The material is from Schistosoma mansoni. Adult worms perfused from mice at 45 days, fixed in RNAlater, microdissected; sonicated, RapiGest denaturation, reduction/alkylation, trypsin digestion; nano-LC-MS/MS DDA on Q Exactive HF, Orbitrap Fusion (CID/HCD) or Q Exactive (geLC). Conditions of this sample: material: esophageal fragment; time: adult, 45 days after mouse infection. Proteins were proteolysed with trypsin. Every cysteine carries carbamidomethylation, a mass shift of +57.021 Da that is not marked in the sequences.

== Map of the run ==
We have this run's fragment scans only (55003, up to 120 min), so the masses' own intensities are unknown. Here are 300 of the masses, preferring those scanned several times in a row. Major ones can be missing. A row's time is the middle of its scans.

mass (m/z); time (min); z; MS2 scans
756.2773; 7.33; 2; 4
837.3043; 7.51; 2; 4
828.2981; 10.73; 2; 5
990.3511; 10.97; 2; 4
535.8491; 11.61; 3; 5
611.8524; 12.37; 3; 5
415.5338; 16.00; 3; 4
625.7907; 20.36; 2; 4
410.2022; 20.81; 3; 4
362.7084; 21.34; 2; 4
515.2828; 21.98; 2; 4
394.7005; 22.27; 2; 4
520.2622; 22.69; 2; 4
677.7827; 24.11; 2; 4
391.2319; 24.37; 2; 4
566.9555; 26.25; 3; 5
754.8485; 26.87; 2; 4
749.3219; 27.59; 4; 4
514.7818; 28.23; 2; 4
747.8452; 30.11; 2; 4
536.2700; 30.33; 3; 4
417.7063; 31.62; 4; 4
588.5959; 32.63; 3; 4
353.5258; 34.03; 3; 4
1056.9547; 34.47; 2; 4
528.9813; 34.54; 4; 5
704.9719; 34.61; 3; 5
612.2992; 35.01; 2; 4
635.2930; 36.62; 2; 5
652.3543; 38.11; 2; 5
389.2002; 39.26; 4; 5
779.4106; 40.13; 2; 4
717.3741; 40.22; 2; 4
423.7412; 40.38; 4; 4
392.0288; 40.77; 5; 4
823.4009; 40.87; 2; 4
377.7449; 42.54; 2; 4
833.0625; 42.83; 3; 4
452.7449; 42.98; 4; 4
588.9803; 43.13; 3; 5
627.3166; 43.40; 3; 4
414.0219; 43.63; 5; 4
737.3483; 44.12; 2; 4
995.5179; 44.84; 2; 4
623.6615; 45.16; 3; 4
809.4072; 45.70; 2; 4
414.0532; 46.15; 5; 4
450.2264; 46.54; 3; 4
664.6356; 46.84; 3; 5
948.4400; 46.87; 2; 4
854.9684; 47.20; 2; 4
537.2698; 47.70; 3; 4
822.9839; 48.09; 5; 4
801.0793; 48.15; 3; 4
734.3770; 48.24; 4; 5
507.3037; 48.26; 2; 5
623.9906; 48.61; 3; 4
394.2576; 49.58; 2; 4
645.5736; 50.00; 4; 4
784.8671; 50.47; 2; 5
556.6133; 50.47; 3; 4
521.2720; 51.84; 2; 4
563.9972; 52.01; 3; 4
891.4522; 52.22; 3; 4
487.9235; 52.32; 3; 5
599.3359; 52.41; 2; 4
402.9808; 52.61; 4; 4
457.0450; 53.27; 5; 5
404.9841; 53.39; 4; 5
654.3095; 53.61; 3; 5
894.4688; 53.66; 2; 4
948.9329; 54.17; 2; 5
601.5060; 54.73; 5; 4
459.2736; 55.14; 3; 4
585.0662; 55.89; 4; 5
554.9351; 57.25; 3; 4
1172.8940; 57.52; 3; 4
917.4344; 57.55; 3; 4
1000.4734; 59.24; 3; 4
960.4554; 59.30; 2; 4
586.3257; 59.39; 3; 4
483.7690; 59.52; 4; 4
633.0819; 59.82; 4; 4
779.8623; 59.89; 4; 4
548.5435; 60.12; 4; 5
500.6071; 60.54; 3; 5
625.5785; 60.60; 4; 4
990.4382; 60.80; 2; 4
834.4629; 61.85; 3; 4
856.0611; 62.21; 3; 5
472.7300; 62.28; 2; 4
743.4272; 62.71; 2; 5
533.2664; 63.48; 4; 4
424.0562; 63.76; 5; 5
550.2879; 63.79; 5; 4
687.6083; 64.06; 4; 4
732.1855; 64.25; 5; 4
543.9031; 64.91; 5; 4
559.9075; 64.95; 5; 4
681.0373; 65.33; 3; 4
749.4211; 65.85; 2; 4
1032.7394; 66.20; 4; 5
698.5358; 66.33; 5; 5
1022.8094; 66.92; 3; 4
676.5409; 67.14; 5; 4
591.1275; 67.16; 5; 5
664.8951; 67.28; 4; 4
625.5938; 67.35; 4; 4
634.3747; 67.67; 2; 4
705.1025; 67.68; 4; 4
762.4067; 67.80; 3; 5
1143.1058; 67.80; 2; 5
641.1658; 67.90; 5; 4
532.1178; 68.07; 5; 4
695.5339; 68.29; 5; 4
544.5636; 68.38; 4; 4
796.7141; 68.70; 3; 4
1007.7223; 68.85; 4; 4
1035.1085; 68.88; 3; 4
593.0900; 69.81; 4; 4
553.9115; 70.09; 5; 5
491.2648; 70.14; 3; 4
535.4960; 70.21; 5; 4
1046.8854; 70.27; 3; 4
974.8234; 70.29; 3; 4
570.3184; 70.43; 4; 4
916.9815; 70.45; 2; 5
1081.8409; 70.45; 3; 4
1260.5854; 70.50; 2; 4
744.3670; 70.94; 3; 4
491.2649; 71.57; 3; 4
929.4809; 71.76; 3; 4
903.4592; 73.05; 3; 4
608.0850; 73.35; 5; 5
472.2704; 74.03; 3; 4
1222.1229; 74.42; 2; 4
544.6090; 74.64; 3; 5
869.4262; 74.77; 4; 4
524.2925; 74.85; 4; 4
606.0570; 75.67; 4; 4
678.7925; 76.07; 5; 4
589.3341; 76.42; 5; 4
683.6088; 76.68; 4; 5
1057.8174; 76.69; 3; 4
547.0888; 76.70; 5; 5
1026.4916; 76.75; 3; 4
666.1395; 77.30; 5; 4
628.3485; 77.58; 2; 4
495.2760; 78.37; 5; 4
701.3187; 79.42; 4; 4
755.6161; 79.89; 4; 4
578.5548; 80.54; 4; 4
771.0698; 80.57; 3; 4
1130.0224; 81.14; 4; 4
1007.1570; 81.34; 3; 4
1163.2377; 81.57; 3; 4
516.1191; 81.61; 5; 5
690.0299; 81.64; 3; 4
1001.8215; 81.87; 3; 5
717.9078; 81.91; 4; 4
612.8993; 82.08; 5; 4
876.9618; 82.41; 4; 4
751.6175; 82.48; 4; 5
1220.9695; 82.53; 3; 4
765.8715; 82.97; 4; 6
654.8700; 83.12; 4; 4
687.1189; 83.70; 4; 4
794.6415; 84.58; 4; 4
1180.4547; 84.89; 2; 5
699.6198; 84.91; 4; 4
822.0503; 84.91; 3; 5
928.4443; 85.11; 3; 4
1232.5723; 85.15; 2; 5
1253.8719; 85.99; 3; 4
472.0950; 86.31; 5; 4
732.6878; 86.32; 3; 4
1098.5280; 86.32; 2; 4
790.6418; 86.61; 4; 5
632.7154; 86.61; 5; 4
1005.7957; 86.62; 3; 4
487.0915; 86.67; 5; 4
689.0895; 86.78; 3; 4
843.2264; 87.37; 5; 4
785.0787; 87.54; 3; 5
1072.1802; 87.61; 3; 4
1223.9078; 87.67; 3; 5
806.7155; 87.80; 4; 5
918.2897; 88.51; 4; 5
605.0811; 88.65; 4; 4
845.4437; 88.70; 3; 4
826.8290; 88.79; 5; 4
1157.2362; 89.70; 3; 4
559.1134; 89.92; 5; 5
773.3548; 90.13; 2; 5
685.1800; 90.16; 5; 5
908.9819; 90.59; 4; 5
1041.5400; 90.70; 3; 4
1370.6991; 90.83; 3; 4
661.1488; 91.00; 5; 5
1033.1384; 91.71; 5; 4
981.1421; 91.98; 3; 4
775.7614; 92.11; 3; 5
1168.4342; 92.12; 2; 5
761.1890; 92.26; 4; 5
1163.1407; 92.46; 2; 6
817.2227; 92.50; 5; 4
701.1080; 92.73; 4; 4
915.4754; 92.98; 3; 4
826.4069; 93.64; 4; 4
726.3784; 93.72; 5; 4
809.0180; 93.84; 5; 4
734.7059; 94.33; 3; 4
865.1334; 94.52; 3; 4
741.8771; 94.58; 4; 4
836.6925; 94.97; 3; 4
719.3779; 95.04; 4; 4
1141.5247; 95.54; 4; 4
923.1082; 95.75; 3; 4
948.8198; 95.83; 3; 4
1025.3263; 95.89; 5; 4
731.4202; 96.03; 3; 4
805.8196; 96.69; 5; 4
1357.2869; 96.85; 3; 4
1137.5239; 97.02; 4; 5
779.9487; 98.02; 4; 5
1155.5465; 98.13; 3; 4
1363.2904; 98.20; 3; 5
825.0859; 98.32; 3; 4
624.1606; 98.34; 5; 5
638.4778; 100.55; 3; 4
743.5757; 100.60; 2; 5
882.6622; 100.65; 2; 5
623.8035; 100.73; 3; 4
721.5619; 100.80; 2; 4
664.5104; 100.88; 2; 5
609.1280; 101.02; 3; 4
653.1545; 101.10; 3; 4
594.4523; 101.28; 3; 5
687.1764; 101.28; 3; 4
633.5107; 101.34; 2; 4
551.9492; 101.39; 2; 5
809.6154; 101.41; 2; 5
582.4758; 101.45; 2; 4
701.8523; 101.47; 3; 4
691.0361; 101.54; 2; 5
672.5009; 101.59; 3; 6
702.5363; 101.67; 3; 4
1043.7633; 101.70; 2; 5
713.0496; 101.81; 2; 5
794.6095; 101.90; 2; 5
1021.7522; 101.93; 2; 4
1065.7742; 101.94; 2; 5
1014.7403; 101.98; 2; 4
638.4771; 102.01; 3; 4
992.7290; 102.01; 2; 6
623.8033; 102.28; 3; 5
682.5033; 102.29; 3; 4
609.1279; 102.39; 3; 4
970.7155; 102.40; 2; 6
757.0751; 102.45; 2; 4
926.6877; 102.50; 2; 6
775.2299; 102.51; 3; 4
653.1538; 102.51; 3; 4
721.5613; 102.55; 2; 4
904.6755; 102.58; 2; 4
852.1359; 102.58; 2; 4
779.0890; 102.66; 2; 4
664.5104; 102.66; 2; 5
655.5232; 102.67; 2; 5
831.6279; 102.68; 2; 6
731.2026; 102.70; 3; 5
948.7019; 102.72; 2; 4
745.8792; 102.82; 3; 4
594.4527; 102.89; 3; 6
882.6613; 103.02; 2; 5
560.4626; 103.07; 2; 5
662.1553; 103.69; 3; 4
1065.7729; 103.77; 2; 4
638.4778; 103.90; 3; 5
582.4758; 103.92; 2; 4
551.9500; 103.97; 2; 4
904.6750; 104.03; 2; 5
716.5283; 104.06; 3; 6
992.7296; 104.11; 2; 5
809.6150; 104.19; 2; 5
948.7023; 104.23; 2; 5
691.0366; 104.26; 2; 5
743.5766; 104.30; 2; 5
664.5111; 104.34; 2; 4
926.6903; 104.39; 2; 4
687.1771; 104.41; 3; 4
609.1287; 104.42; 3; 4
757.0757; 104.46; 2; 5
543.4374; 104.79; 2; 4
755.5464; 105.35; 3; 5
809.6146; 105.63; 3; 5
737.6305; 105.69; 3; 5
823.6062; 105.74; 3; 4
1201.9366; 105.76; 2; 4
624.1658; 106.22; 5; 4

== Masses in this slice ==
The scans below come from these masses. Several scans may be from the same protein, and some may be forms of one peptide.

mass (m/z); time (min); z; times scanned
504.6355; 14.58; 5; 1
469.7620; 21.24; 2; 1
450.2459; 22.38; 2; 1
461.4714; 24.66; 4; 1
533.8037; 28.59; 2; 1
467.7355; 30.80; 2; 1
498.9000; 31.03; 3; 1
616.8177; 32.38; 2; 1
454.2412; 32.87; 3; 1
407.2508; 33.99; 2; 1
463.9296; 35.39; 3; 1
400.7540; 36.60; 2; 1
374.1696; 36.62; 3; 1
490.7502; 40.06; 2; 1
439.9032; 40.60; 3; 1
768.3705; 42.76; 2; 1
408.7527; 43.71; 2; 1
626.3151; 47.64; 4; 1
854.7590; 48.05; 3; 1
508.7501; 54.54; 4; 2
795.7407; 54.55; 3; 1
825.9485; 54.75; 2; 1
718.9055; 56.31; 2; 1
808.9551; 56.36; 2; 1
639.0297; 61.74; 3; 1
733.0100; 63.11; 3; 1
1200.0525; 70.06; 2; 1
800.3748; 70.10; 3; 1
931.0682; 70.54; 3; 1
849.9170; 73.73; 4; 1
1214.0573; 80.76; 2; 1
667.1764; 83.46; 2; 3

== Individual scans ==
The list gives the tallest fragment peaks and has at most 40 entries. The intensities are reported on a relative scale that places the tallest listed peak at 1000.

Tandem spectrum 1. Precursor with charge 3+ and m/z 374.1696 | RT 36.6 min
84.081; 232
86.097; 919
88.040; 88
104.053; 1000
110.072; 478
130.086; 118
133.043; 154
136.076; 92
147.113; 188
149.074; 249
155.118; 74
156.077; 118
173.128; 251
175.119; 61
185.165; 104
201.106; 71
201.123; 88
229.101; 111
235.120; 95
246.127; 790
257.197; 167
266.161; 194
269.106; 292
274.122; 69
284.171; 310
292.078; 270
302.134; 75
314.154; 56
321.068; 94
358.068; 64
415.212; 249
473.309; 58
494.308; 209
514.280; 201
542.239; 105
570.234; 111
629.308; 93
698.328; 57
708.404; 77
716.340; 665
Top hit: MCISDVMHK - 99%
Protein: Serpin, putative (A0A3Q0KGR1)
Ions assigned: {"immonium K-NH3": 84.08, "immonium L/I": 86.10, "immonium D": 88.04, "immonium M": 104.05, "immonium H": 110.07, "y1-NH3": 130.09, "immonium C(cam)": 133.04, "y1": 147.11, "internal IS-CO": 173.13, "internal IS": 201.12, "internal CI-CO": 246.13, "y2-H2O": 266.16, "internal MH": 269.11, "internal CI": 274.12, "y2": 284.17, "b2": 292.08, "internal SDV": 302.13, "y3": 415.21, "y4": 514.28, "y5": 629.31, "y6-H2O": 698.33, "y6": 716.34}

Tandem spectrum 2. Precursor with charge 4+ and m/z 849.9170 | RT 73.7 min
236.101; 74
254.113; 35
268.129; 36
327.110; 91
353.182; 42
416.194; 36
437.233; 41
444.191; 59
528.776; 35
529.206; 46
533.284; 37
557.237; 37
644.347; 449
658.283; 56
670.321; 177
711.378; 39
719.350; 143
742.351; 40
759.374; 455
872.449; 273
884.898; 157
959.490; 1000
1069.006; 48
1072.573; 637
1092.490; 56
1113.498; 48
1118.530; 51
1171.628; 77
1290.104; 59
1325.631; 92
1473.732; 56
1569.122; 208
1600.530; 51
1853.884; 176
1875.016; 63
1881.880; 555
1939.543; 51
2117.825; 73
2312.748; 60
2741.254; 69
Top hit: no reliable match

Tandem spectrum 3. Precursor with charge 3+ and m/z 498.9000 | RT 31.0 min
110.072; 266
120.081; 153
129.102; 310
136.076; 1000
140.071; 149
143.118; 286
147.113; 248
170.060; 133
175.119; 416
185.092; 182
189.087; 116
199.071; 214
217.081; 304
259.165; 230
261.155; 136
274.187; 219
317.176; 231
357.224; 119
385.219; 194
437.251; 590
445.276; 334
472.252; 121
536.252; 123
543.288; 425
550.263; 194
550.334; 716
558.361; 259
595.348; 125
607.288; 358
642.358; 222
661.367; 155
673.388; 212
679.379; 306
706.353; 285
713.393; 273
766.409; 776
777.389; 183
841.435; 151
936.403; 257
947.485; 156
Top hit: SGSAADTQAVADM[Oxidation]VR - 90%
Protein: proteasome endopeptidase complex (G4V926)
Ions assigned: {"y1": 175.12, "y2": 274.19, "y3-CH4SO": 357.22, "y4-CH4SO": 472.25, "y4": 536.25, "y5-CH4SO": 543.29, "y5": 607.29, "y6-CH4SO": 642.36, "y6": 706.35, "y7-CH4SO": 713.39, "y7": 777.39}
Probably co-isolated: YTREPSSDIANLK, 3+, precursor 498.59. Ions: y1 147.11, y4 445.28, b4 550.26, y5 558.36, y6 673.39, b8 936.40

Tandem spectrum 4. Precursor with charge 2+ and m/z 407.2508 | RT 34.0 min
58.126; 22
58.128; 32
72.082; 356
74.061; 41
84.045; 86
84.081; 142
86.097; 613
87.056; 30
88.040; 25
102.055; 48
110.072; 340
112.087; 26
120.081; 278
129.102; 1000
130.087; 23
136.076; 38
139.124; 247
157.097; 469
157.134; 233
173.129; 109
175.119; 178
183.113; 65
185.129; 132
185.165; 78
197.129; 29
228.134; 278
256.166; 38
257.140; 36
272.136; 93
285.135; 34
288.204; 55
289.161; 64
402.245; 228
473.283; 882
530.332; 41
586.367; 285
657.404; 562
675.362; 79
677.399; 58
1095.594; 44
Top hit: GVALAINR - 99%
Protein: proteasome endopeptidase complex (G4V926)
Ions assigned: {"immonium V": 72.08, "immonium L/I": 86.10, "immonium N": 87.06, "immonium R-NH3": 112.09, "a2": 129.10, "b2": 157.10, "internal AL-CO": 157.13, "y1": 175.12, "internal AL": 185.13, "b3": 228.13, "internal ALA": 256.17, "y2-NH3": 272.14, "y2": 289.16, "y3": 402.25, "y4": 473.28, "y5": 586.37, "y6": 657.40}

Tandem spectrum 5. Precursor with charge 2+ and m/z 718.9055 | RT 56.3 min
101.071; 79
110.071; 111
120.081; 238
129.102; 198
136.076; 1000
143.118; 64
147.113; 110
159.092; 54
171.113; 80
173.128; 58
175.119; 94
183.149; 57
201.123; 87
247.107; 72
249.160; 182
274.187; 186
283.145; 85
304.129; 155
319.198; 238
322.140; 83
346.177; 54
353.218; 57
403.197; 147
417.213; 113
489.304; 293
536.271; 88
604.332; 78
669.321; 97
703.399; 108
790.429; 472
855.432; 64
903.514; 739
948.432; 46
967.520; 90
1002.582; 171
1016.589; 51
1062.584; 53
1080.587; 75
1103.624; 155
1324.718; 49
Top hit: IGYTVISVDGITAK - 99%
Protein: Trafficking protein particle complex subunit (G4M0U2)
Ions assigned: {"y1-H2O": 129.10, "immonium Y": 136.08, "a2": 143.12, "y1": 147.11, "b2": 171.11, "y2-NH3": 201.12, "internal GYT-H2O": 304.13, "y3": 319.20, "internal GYT": 322.14, "b4-H2O": 417.21, "y5": 489.30, "y6": 604.33, "y7": 703.40, "y8": 790.43, "y9": 903.51, "y10": 1002.58, "y11": 1103.62}

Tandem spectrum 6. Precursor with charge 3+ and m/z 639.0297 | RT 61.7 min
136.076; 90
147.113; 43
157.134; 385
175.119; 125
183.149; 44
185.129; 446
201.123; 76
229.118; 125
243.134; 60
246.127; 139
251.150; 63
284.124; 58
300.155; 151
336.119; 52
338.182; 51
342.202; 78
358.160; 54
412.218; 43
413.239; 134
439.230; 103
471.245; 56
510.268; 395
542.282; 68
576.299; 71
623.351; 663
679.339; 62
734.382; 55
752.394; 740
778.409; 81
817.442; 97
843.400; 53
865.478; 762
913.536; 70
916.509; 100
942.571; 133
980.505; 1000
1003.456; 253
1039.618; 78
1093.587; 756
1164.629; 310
Top hit: TLPTLEAVQNLASFVRR - 60%
Protein: Interleukin enhancer binding factor, putative (A0A3Q0KND6), if the peptide is right
Ions assigned: {"y1": 175.12, "b4": 413.24}

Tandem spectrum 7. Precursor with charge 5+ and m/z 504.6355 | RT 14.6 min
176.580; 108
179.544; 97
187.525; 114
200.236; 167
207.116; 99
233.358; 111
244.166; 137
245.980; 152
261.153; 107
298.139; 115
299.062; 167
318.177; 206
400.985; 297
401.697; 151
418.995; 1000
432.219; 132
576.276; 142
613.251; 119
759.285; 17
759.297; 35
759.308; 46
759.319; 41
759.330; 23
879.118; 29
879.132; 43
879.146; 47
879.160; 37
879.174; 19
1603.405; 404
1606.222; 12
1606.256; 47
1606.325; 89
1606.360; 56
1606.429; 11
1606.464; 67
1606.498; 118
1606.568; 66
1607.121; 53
Top hit: not identified

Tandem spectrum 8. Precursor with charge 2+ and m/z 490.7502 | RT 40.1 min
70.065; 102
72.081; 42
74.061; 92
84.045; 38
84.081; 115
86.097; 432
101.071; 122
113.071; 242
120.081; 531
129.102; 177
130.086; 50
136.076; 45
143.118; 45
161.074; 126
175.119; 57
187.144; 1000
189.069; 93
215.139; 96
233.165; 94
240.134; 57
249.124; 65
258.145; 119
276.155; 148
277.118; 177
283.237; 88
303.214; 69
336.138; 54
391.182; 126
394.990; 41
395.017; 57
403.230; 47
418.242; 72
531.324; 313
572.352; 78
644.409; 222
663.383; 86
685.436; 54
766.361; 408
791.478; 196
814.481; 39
Top hit: TIFEVDEK - 90%
Protein: Serpin, putative (A0A3Q0KGR1)
Ions assigned: {"immonium V": 72.08, "a1": 74.06, "immonium E-H2O": 84.05, "immonium K-NH3": 84.08, "immonium L/I": 86.10, "immonium F": 120.08, "y1-H2O": 129.10, "y1-NH3": 130.09, "a2": 187.14, "b2": 215.14, "internal FE-CO": 249.12, "y2-H2O": 258.15, "y2": 276.16, "internal FE": 277.12, "y3": 391.18, "y6": 766.36}
Probably co-isolated: GMFLIDRK, 2+, precursor 490.27. Ions: b2 189.07, y2 303.21, b3 336.14, y3 418.24, y4 531.32, y5 644.41, y6 791.48

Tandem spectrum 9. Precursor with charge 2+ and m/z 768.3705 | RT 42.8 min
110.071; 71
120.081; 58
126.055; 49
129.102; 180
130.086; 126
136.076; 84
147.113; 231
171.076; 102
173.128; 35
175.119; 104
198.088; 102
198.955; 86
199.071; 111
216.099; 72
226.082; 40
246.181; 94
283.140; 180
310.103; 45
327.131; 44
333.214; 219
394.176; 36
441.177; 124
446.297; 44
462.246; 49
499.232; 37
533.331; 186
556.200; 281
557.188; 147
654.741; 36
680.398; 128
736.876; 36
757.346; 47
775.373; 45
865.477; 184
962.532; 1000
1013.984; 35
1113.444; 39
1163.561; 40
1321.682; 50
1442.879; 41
Top hit: QSENDPGQFSISVK - 99%
Protein: Putative growth factor receptor-bound protein (G4VQT2)
Ions assigned: {"immonium F": 120.08, "y1-H2O": 129.10, "y1-NH3": 130.09, "y1": 147.11, "b2-H2O": 198.09, "b2-NH3": 199.07, "b2": 216.10, "y2": 246.18, "internal PGQ": 283.14, "b3-H2O": 327.13, "y3": 333.21, "b4-H2O": 441.18, "y4": 446.30, "y5": 533.33, "b5-H2O": 556.20, "b5-NH3": 557.19, "y6": 680.40, "y8": 865.48, "y9": 962.53}

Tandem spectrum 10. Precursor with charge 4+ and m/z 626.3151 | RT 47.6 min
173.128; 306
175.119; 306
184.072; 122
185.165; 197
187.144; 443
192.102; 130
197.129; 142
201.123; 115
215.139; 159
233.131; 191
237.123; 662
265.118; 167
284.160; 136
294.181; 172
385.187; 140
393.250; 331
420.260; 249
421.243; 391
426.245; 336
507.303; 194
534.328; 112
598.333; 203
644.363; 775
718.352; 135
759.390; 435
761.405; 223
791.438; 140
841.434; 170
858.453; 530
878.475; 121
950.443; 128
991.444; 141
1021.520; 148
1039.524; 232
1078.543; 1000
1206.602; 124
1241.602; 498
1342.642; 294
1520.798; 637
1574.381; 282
Top hit: QPIVIGGSGSTYTYGYVDHGFRK - 90%
Protein: proteasome endopeptidase complex (G4V926)
Ions assigned: {"internal TY-CO": 237.12, "internal TY": 265.12, "b4-H2O": 420.26, "b4-NH3": 421.24, "y4": 507.30, "b5-NH3": 534.33, "y5": 644.36, "y6": 759.39, "b9-H2O": 791.44, "y7-NH3": 841.43, "y7": 858.45, "b10-H2O": 878.48, "y8": 1021.52, "y9": 1078.54, "y10": 1241.60, "y11": 1342.64}

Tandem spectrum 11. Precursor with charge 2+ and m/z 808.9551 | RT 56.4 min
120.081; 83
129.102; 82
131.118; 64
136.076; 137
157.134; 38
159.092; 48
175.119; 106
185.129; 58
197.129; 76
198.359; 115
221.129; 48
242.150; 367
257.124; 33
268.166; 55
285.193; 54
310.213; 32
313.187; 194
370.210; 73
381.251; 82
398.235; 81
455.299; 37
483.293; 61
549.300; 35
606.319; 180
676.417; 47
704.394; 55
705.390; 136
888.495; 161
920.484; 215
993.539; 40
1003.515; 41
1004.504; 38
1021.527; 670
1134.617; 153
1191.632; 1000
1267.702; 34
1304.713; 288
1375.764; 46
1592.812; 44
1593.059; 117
Top hit: GALALGITNTVGSSISR - 99%
Protein: glutamine--fructose-6-phosphate transaminase (isomerizing) (A0A3Q0KML9)
Ions assigned: {"internal AL-CO": 157.13, "y1": 175.12, "internal AL": 185.13, "b3": 242.15, "a4": 285.19, "b4": 313.19, "a6": 455.30, "b6": 483.29, "y5": 549.30, "y6": 606.32, "y7": 705.39, "y9": 920.48, "y10-H2O": 1003.52, "y10-NH3": 1004.50, "y10": 1021.53, "y11": 1134.62, "y12": 1191.63, "y13": 1304.71, "y14": 1375.76}

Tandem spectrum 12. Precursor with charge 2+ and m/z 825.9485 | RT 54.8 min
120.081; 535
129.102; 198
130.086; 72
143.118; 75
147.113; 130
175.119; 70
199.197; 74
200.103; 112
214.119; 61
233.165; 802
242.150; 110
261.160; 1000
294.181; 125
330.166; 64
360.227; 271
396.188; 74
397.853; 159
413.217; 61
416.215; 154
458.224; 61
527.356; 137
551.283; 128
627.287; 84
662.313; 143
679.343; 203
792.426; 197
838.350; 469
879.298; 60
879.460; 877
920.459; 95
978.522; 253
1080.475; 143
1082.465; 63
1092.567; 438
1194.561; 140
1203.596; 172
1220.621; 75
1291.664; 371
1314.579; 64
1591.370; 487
Top hit: LFVAQNVSIQEQFK - 99%
Protein: a variant or close relative of Serpin, putative (A0A3Q0KGR1)
Ions assigned: {"immonium F": 120.08, "y1-H2O": 129.10, "y1-NH3": 130.09, "y1": 147.11, "internal AQ": 200.10, "internal NV": 214.12, "a2": 233.17, "internal IQ": 242.15, "b2": 261.16, "y2": 294.18, "b3": 360.23, "internal VAQN": 413.22, "internal SIQE": 458.22, "y4": 551.28, "y5-NH3": 662.31, "y5": 679.34, "y6": 792.43, "y7": 879.46, "y8": 978.52, "y9": 1092.57, "y10-NH3": 1203.60, "y10": 1220.62, "y11": 1291.66}

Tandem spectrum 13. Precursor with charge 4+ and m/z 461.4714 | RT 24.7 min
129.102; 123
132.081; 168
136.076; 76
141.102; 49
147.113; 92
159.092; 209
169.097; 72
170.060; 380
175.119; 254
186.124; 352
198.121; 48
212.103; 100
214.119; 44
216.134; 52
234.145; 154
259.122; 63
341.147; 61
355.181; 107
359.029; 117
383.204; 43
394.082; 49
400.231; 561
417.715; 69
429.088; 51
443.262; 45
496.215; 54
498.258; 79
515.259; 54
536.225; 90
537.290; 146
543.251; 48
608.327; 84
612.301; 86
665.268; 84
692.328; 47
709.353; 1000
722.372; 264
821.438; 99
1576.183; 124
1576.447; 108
Top hit: WATHGEPNEVNAHPQR - 90%
Protein: glutamine--fructose-6-phosphate transaminase (isomerizing) (A0A3Q0KML9)
Ions assigned: {"immonium W": 159.09, "y1": 175.12, "internal EPN": 341.15, "y3-NH3": 383.20, "y3": 400.23, "y4": 537.29, "y5": 608.33, "y6": 722.37, "y7": 821.44}

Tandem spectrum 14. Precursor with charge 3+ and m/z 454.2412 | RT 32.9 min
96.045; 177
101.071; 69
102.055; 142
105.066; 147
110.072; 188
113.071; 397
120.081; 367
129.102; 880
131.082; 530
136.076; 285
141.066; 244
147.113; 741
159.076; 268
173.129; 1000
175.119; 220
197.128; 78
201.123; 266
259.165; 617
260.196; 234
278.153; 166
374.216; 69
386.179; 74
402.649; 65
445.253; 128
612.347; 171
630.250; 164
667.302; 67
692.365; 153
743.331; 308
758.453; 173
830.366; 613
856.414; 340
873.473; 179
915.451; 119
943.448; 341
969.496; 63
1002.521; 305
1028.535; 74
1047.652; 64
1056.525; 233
Top hit: GTSLEDNRDILK - 99%
Protein: Trafficking protein particle complex subunit (G4M0U2)
Ions assigned: {"immonium E": 102.06, "y1-H2O": 129.10, "a2": 131.08, "b2-H2O": 141.07, "y1": 147.11, "b2": 159.08, "y2": 260.20, "internal DNR": 386.18, "y6": 758.45, "y7": 873.47, "y8": 1002.52}

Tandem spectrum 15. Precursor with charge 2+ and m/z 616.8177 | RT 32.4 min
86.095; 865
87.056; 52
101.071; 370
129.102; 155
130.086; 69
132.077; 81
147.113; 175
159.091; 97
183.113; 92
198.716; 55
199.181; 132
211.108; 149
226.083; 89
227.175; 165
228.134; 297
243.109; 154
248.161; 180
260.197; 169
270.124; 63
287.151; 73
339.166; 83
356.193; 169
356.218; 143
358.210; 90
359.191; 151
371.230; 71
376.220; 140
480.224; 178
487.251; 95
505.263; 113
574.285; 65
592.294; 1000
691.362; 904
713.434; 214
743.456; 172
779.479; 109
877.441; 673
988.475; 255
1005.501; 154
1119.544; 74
Top hit: INQWVSEQTK - 99%
Protein: Serpin, putative (A0A3Q0KGR1)
Ions assigned: {"immonium L/I": 86.10, "immonium N": 87.06, "immonium Q": 101.07, "y1-H2O": 129.10, "y1-NH3": 130.09, "y1": 147.11, "immonium W": 159.09, "b2-NH3": 211.11, "b2": 228.13, "internal NQ": 243.11, "y2": 248.16, "b3-NH3": 339.17, "b3": 356.19, "y3-H2O": 358.21, "y3-NH3": 359.19, "y3": 376.22, "y4-H2O": 487.25, "y4": 505.26, "y5-H2O": 574.29, "y5": 592.29, "y6": 691.36, "y7": 877.44, "y8-NH3": 988.48, "y8": 1005.50, "y9": 1119.54}

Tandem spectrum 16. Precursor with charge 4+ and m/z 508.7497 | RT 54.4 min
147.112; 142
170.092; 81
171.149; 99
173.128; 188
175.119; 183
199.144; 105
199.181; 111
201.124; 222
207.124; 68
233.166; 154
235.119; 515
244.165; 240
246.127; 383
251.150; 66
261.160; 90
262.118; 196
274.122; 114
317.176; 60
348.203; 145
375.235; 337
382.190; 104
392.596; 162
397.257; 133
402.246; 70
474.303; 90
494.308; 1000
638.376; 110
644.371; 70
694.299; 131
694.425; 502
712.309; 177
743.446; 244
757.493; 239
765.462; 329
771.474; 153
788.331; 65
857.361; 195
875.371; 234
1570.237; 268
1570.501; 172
Top hit: LMHNESYFNMASLPHLK - 99%
Protein: a variant or close relative of Serpin, putative (A0A3Q0KGR1)
Ions assigned: {"y1": 147.11, "internal LPH": 348.20, "b3": 382.19, "y3": 397.26, "y4": 494.31, "b6-H2O": 694.30, "y6": 694.43, "b6": 712.31, "y7": 765.46, "b7-H2O": 857.36, "b7": 875.37}

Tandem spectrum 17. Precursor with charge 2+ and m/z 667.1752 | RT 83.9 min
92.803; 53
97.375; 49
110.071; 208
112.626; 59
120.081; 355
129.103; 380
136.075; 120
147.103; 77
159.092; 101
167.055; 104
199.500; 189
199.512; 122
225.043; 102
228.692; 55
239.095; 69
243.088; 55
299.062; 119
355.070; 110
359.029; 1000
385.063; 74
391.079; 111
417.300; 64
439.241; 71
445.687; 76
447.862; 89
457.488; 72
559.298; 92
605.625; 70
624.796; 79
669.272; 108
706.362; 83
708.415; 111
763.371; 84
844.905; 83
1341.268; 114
Top hit: unknown

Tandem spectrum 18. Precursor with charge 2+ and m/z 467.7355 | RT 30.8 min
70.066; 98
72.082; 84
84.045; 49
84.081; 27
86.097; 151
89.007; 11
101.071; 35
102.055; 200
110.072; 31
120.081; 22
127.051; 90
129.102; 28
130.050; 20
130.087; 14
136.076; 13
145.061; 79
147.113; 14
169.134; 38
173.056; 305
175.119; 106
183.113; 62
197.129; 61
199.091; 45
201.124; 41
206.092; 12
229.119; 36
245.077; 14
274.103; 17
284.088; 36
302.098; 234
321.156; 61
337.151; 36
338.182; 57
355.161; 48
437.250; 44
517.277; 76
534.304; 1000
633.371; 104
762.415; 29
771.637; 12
Top hit: GDEVPVYR - 99%
Protein: proteasome endopeptidase complex (G4V926)
Ions assigned: {"immonium P": 70.07, "immonium V": 72.08, "immonium E-H2O": 84.05, "immonium E": 102.06, "immonium Y": 136.08, "a2": 145.06, "internal VP-CO": 169.13, "b2": 173.06, "y1": 175.12, "internal VP": 197.13, "internal EV-CO": 201.12, "internal EV": 229.12, "internal DE": 245.08, "a3": 274.10, "b3-H2O": 284.09, "b3": 302.10, "y2-NH3": 321.16, "y2": 338.18, "y3": 437.25, "y4-NH3": 517.28, "y4": 534.30, "y5": 633.37, "y6": 762.42}

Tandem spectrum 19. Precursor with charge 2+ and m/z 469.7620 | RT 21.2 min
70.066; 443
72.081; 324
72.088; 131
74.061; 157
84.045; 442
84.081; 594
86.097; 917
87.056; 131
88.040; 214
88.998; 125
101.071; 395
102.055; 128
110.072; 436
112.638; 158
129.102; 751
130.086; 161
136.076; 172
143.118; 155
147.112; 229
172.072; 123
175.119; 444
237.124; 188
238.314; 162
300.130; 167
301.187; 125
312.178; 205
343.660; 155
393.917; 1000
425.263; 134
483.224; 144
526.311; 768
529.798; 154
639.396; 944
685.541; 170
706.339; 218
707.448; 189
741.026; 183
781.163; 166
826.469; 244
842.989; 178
Top hit: NGQLTIHR - 99%
Protein: glutamine--fructose-6-phosphate transaminase (isomerizing) (A0A3Q0KML9)
Ions assigned: {"immonium T": 74.06, "immonium Q-NH3": 84.05, "immonium L/I": 86.10, "a1": 87.06, "immonium Q": 101.07, "immonium H": 110.07, "b2": 172.07, "y1": 175.12, "b3": 300.13, "y2": 312.18, "y3": 425.26, "y4": 526.31, "y5": 639.40}

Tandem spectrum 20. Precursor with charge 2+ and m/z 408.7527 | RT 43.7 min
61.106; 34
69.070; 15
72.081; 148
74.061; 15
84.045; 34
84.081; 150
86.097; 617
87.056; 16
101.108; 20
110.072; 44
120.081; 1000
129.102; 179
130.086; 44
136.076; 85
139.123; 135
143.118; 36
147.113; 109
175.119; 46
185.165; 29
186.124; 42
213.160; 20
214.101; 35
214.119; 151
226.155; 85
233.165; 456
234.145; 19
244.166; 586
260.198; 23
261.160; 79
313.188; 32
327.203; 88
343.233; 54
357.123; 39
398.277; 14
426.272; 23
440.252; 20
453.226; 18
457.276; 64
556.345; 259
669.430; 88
Top hit: LGGVVFPK - 60%
Protein: Cell division cycle protein 123 homolog (A0A3Q0KSB8), if the peptide is right
Ions assigned: {"immonium V": 72.08, "immonium K-NH3": 84.08, "immonium L/I": 86.10, "immonium K": 101.11, "immonium F": 120.08, "y1-H2O": 129.10, "y1-NH3": 130.09, "a2": 143.12, "y1": 147.11, "internal GGV": 214.12, "y2-H2O": 226.16, "y2": 244.17, "internal GGVV": 313.19, "b4": 327.20, "a5": 398.28, "b5": 426.27}

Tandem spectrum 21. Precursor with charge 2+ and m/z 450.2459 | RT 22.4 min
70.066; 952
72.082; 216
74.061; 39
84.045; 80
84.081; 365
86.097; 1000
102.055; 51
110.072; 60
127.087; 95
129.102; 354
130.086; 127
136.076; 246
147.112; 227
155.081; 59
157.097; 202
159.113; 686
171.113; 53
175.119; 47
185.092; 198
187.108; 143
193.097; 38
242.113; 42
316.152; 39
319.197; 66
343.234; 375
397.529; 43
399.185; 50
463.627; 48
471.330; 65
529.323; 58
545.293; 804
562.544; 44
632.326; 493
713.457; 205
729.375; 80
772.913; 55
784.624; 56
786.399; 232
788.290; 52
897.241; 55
Top hit: LGPSPETAK - 99%
Protein: ER membrane protein complex subunit 10 (A0A3Q0KIG7)
Ions assigned: {"immonium P": 70.07, "immonium T": 74.06, "immonium E-H2O": 84.05, "immonium K-NH3": 84.08, "immonium L/I": 86.10, "immonium E": 102.06, "internal GP-CO": 127.09, "y1-H2O": 129.10, "y1-NH3": 130.09, "y1": 147.11, "internal GP": 155.08, "internal PS-CO": 157.10, "b2": 171.11, "internal PS": 185.09, "internal GPS": 242.11, "y3": 319.20, "internal PETA": 399.19, "y5": 545.29, "y6": 632.33, "y7": 729.38, "y8": 786.40}

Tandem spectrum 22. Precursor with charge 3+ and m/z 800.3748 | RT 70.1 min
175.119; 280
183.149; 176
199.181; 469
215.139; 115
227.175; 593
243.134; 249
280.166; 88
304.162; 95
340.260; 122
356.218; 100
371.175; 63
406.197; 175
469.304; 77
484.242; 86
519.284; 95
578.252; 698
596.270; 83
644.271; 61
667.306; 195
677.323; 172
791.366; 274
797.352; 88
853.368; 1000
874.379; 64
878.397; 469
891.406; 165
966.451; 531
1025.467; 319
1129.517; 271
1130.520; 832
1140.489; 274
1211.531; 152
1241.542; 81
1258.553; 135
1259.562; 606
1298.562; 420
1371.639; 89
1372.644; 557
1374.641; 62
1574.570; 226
Top hit: LGINDAFCPLSADFSNVSNSDR - 90%
Protein: Serpin, putative (A0A3Q0KGR1)
Ions assigned: {"y1": 175.12, "internal CPL": 371.18, "internal PLSAD": 484.24, "y5": 578.25, "y6": 677.32, "y7": 791.37, "b8-NH3": 874.38, "y8": 878.40, "b8": 891.41, "y9": 1025.47, "y10": 1140.49, "y11": 1211.53, "y12": 1298.56, "b13": 1374.64}
Probably co-isolated: LLLEYLGEAYEER, 2+, precursor 799.41. Ions: b2 227.18, y2 304.16, b3 340.26, b4 469.30, y4 596.27, y5 667.31, y7 853.37, y8 966.45, y9 1129.52, y10 1258.55, y11 1371.64

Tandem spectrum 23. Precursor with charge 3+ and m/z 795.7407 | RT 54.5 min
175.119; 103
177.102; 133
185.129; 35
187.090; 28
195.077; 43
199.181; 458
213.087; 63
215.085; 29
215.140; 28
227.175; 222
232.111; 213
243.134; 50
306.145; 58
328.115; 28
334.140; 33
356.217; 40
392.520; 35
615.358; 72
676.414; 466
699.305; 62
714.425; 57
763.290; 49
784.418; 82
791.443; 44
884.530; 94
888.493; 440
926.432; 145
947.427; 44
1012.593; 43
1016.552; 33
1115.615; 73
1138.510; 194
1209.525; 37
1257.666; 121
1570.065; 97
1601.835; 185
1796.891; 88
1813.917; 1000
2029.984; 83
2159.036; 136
Top hit: LLETDPDTNRDVQPDGAFILR - 99%
Protein: Putative growth factor receptor-bound protein (G4VQT2)
Ions assigned: {"y1": 175.12, "a2": 199.18, "internal DP": 213.09, "internal LE-CO": 215.14, "b2": 227.18, "internal LE": 243.13, "internal DPD": 328.12, "b3": 356.22, "y6": 676.41, "internal PDTNRD": 699.31, "y7": 791.44, "y8": 888.49, "y9": 1016.55, "y10": 1115.62, "y14": 1601.84, "y16-NH3": 1796.89, "y16": 1813.92, "y18": 2029.98, "y19": 2159.04}

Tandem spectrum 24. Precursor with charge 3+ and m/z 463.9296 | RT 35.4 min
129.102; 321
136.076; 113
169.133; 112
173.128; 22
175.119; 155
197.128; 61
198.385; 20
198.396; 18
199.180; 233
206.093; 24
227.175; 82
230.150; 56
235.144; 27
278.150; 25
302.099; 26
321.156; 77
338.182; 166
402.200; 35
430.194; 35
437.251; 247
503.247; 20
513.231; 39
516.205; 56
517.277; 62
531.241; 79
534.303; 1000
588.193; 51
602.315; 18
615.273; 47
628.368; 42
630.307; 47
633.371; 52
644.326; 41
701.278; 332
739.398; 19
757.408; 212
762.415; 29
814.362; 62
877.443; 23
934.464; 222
Compared with scan 18, the neutral mass is about 455.31 Da heavier. Shared peaks include scan 18's y1, y2, y3, y4, y5 and y6. Shifted by that mass: that scan's b2 to 628.37 (b6 here), b3 to 757.41 (b7 here).
Top hit: ILTKGDEVPVYR - 99%
Protein: proteasome endopeptidase complex (G4V926)
Ions assigned: {"immonium Y": 136.08, "internal VP-CO": 169.13, "y1": 175.12, "internal VP": 197.13, "a2": 199.18, "b2": 227.18, "internal TK": 230.15, "internal GDE": 302.10, "y2-NH3": 321.16, "y2": 338.18, "internal TKGD": 402.20, "internal KGDE": 430.19, "y3": 437.25, "y4-NH3": 517.28, "y4": 534.30, "b6": 628.37, "y5": 633.37, "b7-H2O": 739.40, "b7": 757.41, "y6": 762.42, "y7": 877.44, "y8": 934.46}

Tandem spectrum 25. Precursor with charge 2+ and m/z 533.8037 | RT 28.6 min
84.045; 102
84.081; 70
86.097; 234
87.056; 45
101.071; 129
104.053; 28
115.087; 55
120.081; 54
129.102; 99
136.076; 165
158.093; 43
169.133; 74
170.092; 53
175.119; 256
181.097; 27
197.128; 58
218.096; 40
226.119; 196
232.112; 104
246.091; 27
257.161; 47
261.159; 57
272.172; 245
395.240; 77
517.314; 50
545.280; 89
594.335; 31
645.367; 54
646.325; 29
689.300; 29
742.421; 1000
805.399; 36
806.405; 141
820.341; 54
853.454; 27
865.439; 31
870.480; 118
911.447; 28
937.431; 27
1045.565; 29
Top hit: VPQPSAQIAR - 90%
Protein: Putative growth factor receptor-bound protein (G4VQT2)
Ions assigned: {"immonium Q-NH3": 84.05, "immonium L/I": 86.10, "immonium Q": 101.07, "y1-NH3": 158.09, "a2": 169.13, "y1": 175.12, "b2": 197.13, "internal PQ": 226.12, "y6": 645.37, "y7": 742.42, "y8-NH3": 853.45, "y8": 870.48}

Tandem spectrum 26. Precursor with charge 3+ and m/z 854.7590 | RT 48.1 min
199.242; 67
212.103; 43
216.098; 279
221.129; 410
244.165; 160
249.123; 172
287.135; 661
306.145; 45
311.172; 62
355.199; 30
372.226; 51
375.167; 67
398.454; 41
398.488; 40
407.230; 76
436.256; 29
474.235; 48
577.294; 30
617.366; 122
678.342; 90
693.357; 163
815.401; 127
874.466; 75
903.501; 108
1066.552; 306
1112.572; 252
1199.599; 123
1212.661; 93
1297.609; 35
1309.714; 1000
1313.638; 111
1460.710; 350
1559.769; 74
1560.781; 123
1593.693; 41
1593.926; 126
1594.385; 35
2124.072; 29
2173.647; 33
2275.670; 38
Top hit: TFGSVGSGPNVVFNSPSIHTNTTNK - 90%
Protein: Putative growth factor receptor-bound protein (G4VQT2)
Ions assigned: {"a2": 221.13, "b2": 249.12, "b3": 306.15, "internal PNV": 311.17, "b4-H2O": 375.17, "b5-H2O": 474.24, "y5": 577.29, "y6": 678.34, "y7": 815.40, "y10": 1112.57, "y11": 1199.60, "y12": 1313.64, "y13": 1460.71, "y14": 1559.77, "y14 M+1": 1560.78}
Probably co-isolated: TNAIPPAAVQEPIYPK, 2+, precursor 854.97. Ions: b2 216.10, y2 244.17, b3 287.14, y3 407.23, y5 617.37, y7 874.47, y11 1212.66, y12 1309.71

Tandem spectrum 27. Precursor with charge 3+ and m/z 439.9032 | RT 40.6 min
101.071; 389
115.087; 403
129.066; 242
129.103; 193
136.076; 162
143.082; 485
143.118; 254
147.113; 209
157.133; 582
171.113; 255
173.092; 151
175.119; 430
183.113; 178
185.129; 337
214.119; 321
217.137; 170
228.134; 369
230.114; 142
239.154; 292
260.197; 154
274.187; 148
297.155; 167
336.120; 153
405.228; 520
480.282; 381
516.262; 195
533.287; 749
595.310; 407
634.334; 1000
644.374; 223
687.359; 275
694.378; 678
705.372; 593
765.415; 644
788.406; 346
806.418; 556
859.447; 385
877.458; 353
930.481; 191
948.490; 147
Top hit: GAVAAAATATQMVR - 99%
Protein: Serpin, putative (A0A3Q0KGR1)
Ions assigned: {"a2": 101.07, "internal AA-CO": 115.09, "b2": 129.07, "internal AA": 143.08, "internal AV-CO": 143.12, "internal AV": 171.11, "internal AT": 173.09, "y1": 175.12, "internal AAA": 214.12, "b3": 228.13, "internal TQ": 230.11, "y2": 274.19, "y3": 405.23, "y4-NH3": 516.26, "y4": 533.29, "y5": 634.33, "y6-H2O": 687.36, "y6": 705.37, "y7-H2O": 788.41, "y7": 806.42, "y8-H2O": 859.45, "y8": 877.46, "y9-H2O": 930.48, "y9": 948.49}

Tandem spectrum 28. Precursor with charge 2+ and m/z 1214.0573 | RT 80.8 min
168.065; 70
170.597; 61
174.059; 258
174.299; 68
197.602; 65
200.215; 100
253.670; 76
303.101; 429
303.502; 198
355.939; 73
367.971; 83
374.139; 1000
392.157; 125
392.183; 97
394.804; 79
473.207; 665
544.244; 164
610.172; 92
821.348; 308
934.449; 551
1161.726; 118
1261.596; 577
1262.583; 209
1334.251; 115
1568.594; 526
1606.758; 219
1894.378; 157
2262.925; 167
Top hit: [Acetyl]-MEAVANYPFTPTEPDELGFEK - 90%
Protein: Putative growth factor receptor-bound protein (G4VQT2)
Ions assigned: {"b1": 174.06, "b2": 303.10, "b3": 374.14, "b4": 473.21, "b5": 544.24, "b7": 821.35, "y8": 934.45, "y11": 1261.60, "y14": 1606.76}

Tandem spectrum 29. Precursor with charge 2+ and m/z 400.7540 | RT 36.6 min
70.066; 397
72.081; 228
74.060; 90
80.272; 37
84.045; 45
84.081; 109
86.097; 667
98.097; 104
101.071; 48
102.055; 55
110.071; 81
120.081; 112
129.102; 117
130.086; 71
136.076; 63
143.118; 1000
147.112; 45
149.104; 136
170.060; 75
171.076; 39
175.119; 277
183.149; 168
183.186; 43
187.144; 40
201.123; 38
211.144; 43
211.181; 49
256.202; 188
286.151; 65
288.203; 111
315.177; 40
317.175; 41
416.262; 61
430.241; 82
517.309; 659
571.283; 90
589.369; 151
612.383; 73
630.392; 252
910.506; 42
Top hit: LGLTQLR - 99%
Protein: phenylalanine--tRNA ligase (A0A5K4F604)
Ions assigned: {"immonium T": 74.06, "immonium Q-NH3": 84.05, "immonium L/I": 86.10, "immonium Q": 101.07, "a2": 143.12, "y1": 175.12, "a3": 256.20, "y2": 288.20, "y3": 416.26, "y4": 517.31, "y5-H2O": 612.38, "y5": 630.39}

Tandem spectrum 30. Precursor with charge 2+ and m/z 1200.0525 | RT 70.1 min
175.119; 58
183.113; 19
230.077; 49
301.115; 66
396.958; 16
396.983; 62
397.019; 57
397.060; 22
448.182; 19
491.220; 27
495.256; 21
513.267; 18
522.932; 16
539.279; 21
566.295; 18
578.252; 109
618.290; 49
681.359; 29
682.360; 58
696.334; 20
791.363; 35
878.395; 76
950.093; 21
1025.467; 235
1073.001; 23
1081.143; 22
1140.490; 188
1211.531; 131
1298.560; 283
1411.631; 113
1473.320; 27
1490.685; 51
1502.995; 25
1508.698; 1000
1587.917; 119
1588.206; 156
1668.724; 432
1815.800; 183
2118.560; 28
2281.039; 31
Same neutral mass as scan 22, in a different charge state and at about the same time. The peaks in common include scan 22's y1, y5, y7, y8, y9, y10, y11 and y12.
Top hit: LGINDAFCPLSADFSNVSNSDR - 99%
Protein: Serpin, putative (A0A3Q0KGR1)
Ions assigned: {"y1": 175.12, "internal ND": 230.08, "internal NDA": 301.12, "internal NDAF": 448.18, "y4": 491.22, "b5-H2O": 495.26, "b5": 513.27, "b6-H2O": 566.30, "y5": 578.25, "y7": 791.36, "y8": 878.40, "y9": 1025.47, "y10": 1140.49, "y11": 1211.53, "y12": 1298.56, "y13": 1411.63, "y14-H2O": 1490.69, "y14": 1508.70, "y15": 1668.72, "y16": 1815.80}

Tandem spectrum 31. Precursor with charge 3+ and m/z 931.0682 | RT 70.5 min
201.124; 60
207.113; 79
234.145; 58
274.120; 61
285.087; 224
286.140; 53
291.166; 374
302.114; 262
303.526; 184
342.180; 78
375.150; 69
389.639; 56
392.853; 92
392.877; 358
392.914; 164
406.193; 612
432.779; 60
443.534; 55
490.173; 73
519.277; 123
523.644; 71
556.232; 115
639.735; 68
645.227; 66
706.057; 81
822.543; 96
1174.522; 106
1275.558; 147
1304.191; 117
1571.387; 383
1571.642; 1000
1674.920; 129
Top hit: GMWDLSFPEDNSHTSEFYELN[Deamidated]GSK - 90%
Protein: a variant or close relative of Serpin, putative (A0A3Q0KGR1)
Ions assigned: {"y2": 234.15, "internal LN[Deamidated]G": 286.14, "y3": 291.17, "b3": 375.15, "y4": 406.19, "b4": 490.17, "y5": 519.28, "y10": 1174.52, "y11": 1275.56}

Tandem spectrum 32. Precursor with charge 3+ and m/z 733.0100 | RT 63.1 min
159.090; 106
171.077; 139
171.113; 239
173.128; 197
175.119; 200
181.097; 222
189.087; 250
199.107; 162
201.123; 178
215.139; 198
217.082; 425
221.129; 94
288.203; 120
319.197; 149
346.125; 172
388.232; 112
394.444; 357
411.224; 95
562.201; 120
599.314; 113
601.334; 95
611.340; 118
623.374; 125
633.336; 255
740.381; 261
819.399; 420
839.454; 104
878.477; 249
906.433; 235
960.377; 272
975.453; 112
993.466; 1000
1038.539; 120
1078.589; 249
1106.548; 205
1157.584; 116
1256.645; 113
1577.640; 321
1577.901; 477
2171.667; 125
Top hit: SEETDLSSELLSSGEWQTAK - 90%
Protein: phenylalanine--tRNA ligase (A0A5K4F604)
Ions assigned: {"immonium W": 159.09, "a2": 189.09, "y2-NH3": 201.12, "b2": 217.08, "y3": 319.20, "b3": 346.13, "b5": 562.20, "y5": 633.34, "y7": 819.40, "y8": 906.43, "b9-H2O": 960.38, "y9-H2O": 975.45, "y9": 993.47, "y10": 1106.55}
Probably co-isolated: LGSSVSTIPTVGFNVETVTYK, 3+, precursor 733.73. Ions: b2 171.11, y3 411.22, y5 611.34, y6 740.38, y7 839.45, y10 1157.58, y11 1256.65

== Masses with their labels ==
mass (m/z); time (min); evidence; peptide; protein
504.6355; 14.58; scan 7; no label; -
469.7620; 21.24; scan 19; NGQLTIHR; glutamine--fructose-6-phosphate transaminase (isomerizing) (A0A3Q0KML9)
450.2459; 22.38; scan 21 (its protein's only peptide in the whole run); LGPSPETAK; ER membrane protein complex subunit 10 (A0A3Q0KIG7) (rests on one peptide)
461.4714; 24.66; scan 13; WATHGEPNEVNAHPQR; glutamine--fructose-6-phosphate transaminase (isomerizing) (A0A3Q0KML9)
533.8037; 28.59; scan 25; VPQPSAQIAR; Putative growth factor receptor-bound protein (G4VQT2)
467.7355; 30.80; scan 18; GDEVPVYR; proteasome endopeptidase complex (G4V926)
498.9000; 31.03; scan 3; SGSAADTQAVADM[Oxidation]VR; proteasome endopeptidase complex (G4V926)
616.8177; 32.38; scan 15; INQWVSEQTK; Serpin, putative (A0A3Q0KGR1)
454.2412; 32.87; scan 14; GTSLEDNRDILK; Trafficking protein particle complex subunit (G4M0U2)
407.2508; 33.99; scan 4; GVALAINR; proteasome endopeptidase complex (G4V926)
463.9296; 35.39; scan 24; ILTKGDEVPVYR; proteasome endopeptidase complex (G4V926)
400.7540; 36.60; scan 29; LGLTQLR; phenylalanine--tRNA ligase (A0A5K4F604)
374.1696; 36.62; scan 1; MCISDVMHK; Serpin, putative (A0A3Q0KGR1)
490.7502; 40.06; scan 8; TIFEVDEK; Serpin, putative (A0A3Q0KGR1)
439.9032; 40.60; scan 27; GAVAAAATATQMVR; Serpin, putative (A0A3Q0KGR1)
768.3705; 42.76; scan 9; QSENDPGQFSISVK; Putative growth factor receptor-bound protein (G4VQT2)
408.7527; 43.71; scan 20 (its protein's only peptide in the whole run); LGGVVFPK (uncertain); Cell division cycle protein 123 homolog (A0A3Q0KSB8), if the peptide is right (rests on one peptide)
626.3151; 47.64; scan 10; QPIVIGGSGSTYTYGYVDHGFRK; proteasome endopeptidase complex (G4V926)
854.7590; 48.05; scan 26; TFGSVGSGPNVVFNSPSIHTNTTNK; Putative growth factor receptor-bound protein (G4VQT2)
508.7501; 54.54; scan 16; LMHNESYFNMASLPHLK; a variant or close relative of Serpin, putative (A0A3Q0KGR1)
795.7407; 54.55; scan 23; LLETDPDTNRDVQPDGAFILR; Putative growth factor receptor-bound protein (G4VQT2)
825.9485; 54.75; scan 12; LFVAQNVSIQEQFK; a variant or close relative of Serpin, putative (A0A3Q0KGR1)
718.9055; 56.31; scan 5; IGYTVISVDGITAK; Trafficking protein particle complex subunit (G4M0U2)
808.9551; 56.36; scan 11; GALALGITNTVGSSISR; glutamine--fructose-6-phosphate transaminase (isomerizing) (A0A3Q0KML9)
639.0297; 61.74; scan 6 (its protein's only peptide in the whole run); TLPTLEAVQNLASFVRR (uncertain); Interleukin enhancer binding factor, putative (A0A3Q0KND6), if the peptide is right (rests on one peptide)
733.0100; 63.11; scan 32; SEETDLSSELLSSGEWQTAK; phenylalanine--tRNA ligase (A0A5K4F604)
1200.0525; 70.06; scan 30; LGINDAFCPLSADFSNVSNSDR; Serpin, putative (A0A3Q0KGR1)
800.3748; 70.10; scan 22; LGINDAFCPLSADFSNVSNSDR; Serpin, putative (A0A3Q0KGR1)
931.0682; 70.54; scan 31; GMWDLSFPEDNSHTSEFYELN[Deamidated]GSK; a variant or close relative of Serpin, putative (A0A3Q0KGR1)
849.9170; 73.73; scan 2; no label; -
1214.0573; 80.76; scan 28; [Acetyl]-MEAVANYPFTPTEPDELGFEK; Putative growth factor receptor-bound protein (G4VQT2)
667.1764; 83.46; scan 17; no label; -

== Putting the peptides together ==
- Scans 1, 8, 12, 15, 16, 22, 27, 30 and 31: 8 peptides of Serpin, putative (A0A3Q0KGR1) or of its close relatives.
- Scans 3, 4, 10, 18 and 24: 5 peptides of proteasome endopeptidase complex (G4V926). These scans cover residues 71-85, 148-170, 184-191 and 212-223 of its 225 residues.
- Scans 5 and 14: 2 peptides of Trafficking protein particle complex subunit (G4M0U2). These scans cover residues 59-84 of its 236 residues.
- Scans 9, 23, 25, 26 and 28: 5 peptides of Putative growth factor receptor-bound protein (G4VQT2). These scans cover residues 1-21, 74-108, 164-188 and 306-315 of its 317 residues.
- Scans 11, 13 and 19: 3 peptides of glutamine--fructose-6-phosphate transaminase (isomerizing) (A0A3Q0KML9). These scans cover residues 104-119, 308-315 and 460-476 of its 701 residues.
- Scans 29 and 32: 2 peptides of phenylalanine--tRNA ligase (A0A5K4F604). These scans cover residues 183-202 and 397-403 of its 497 residues.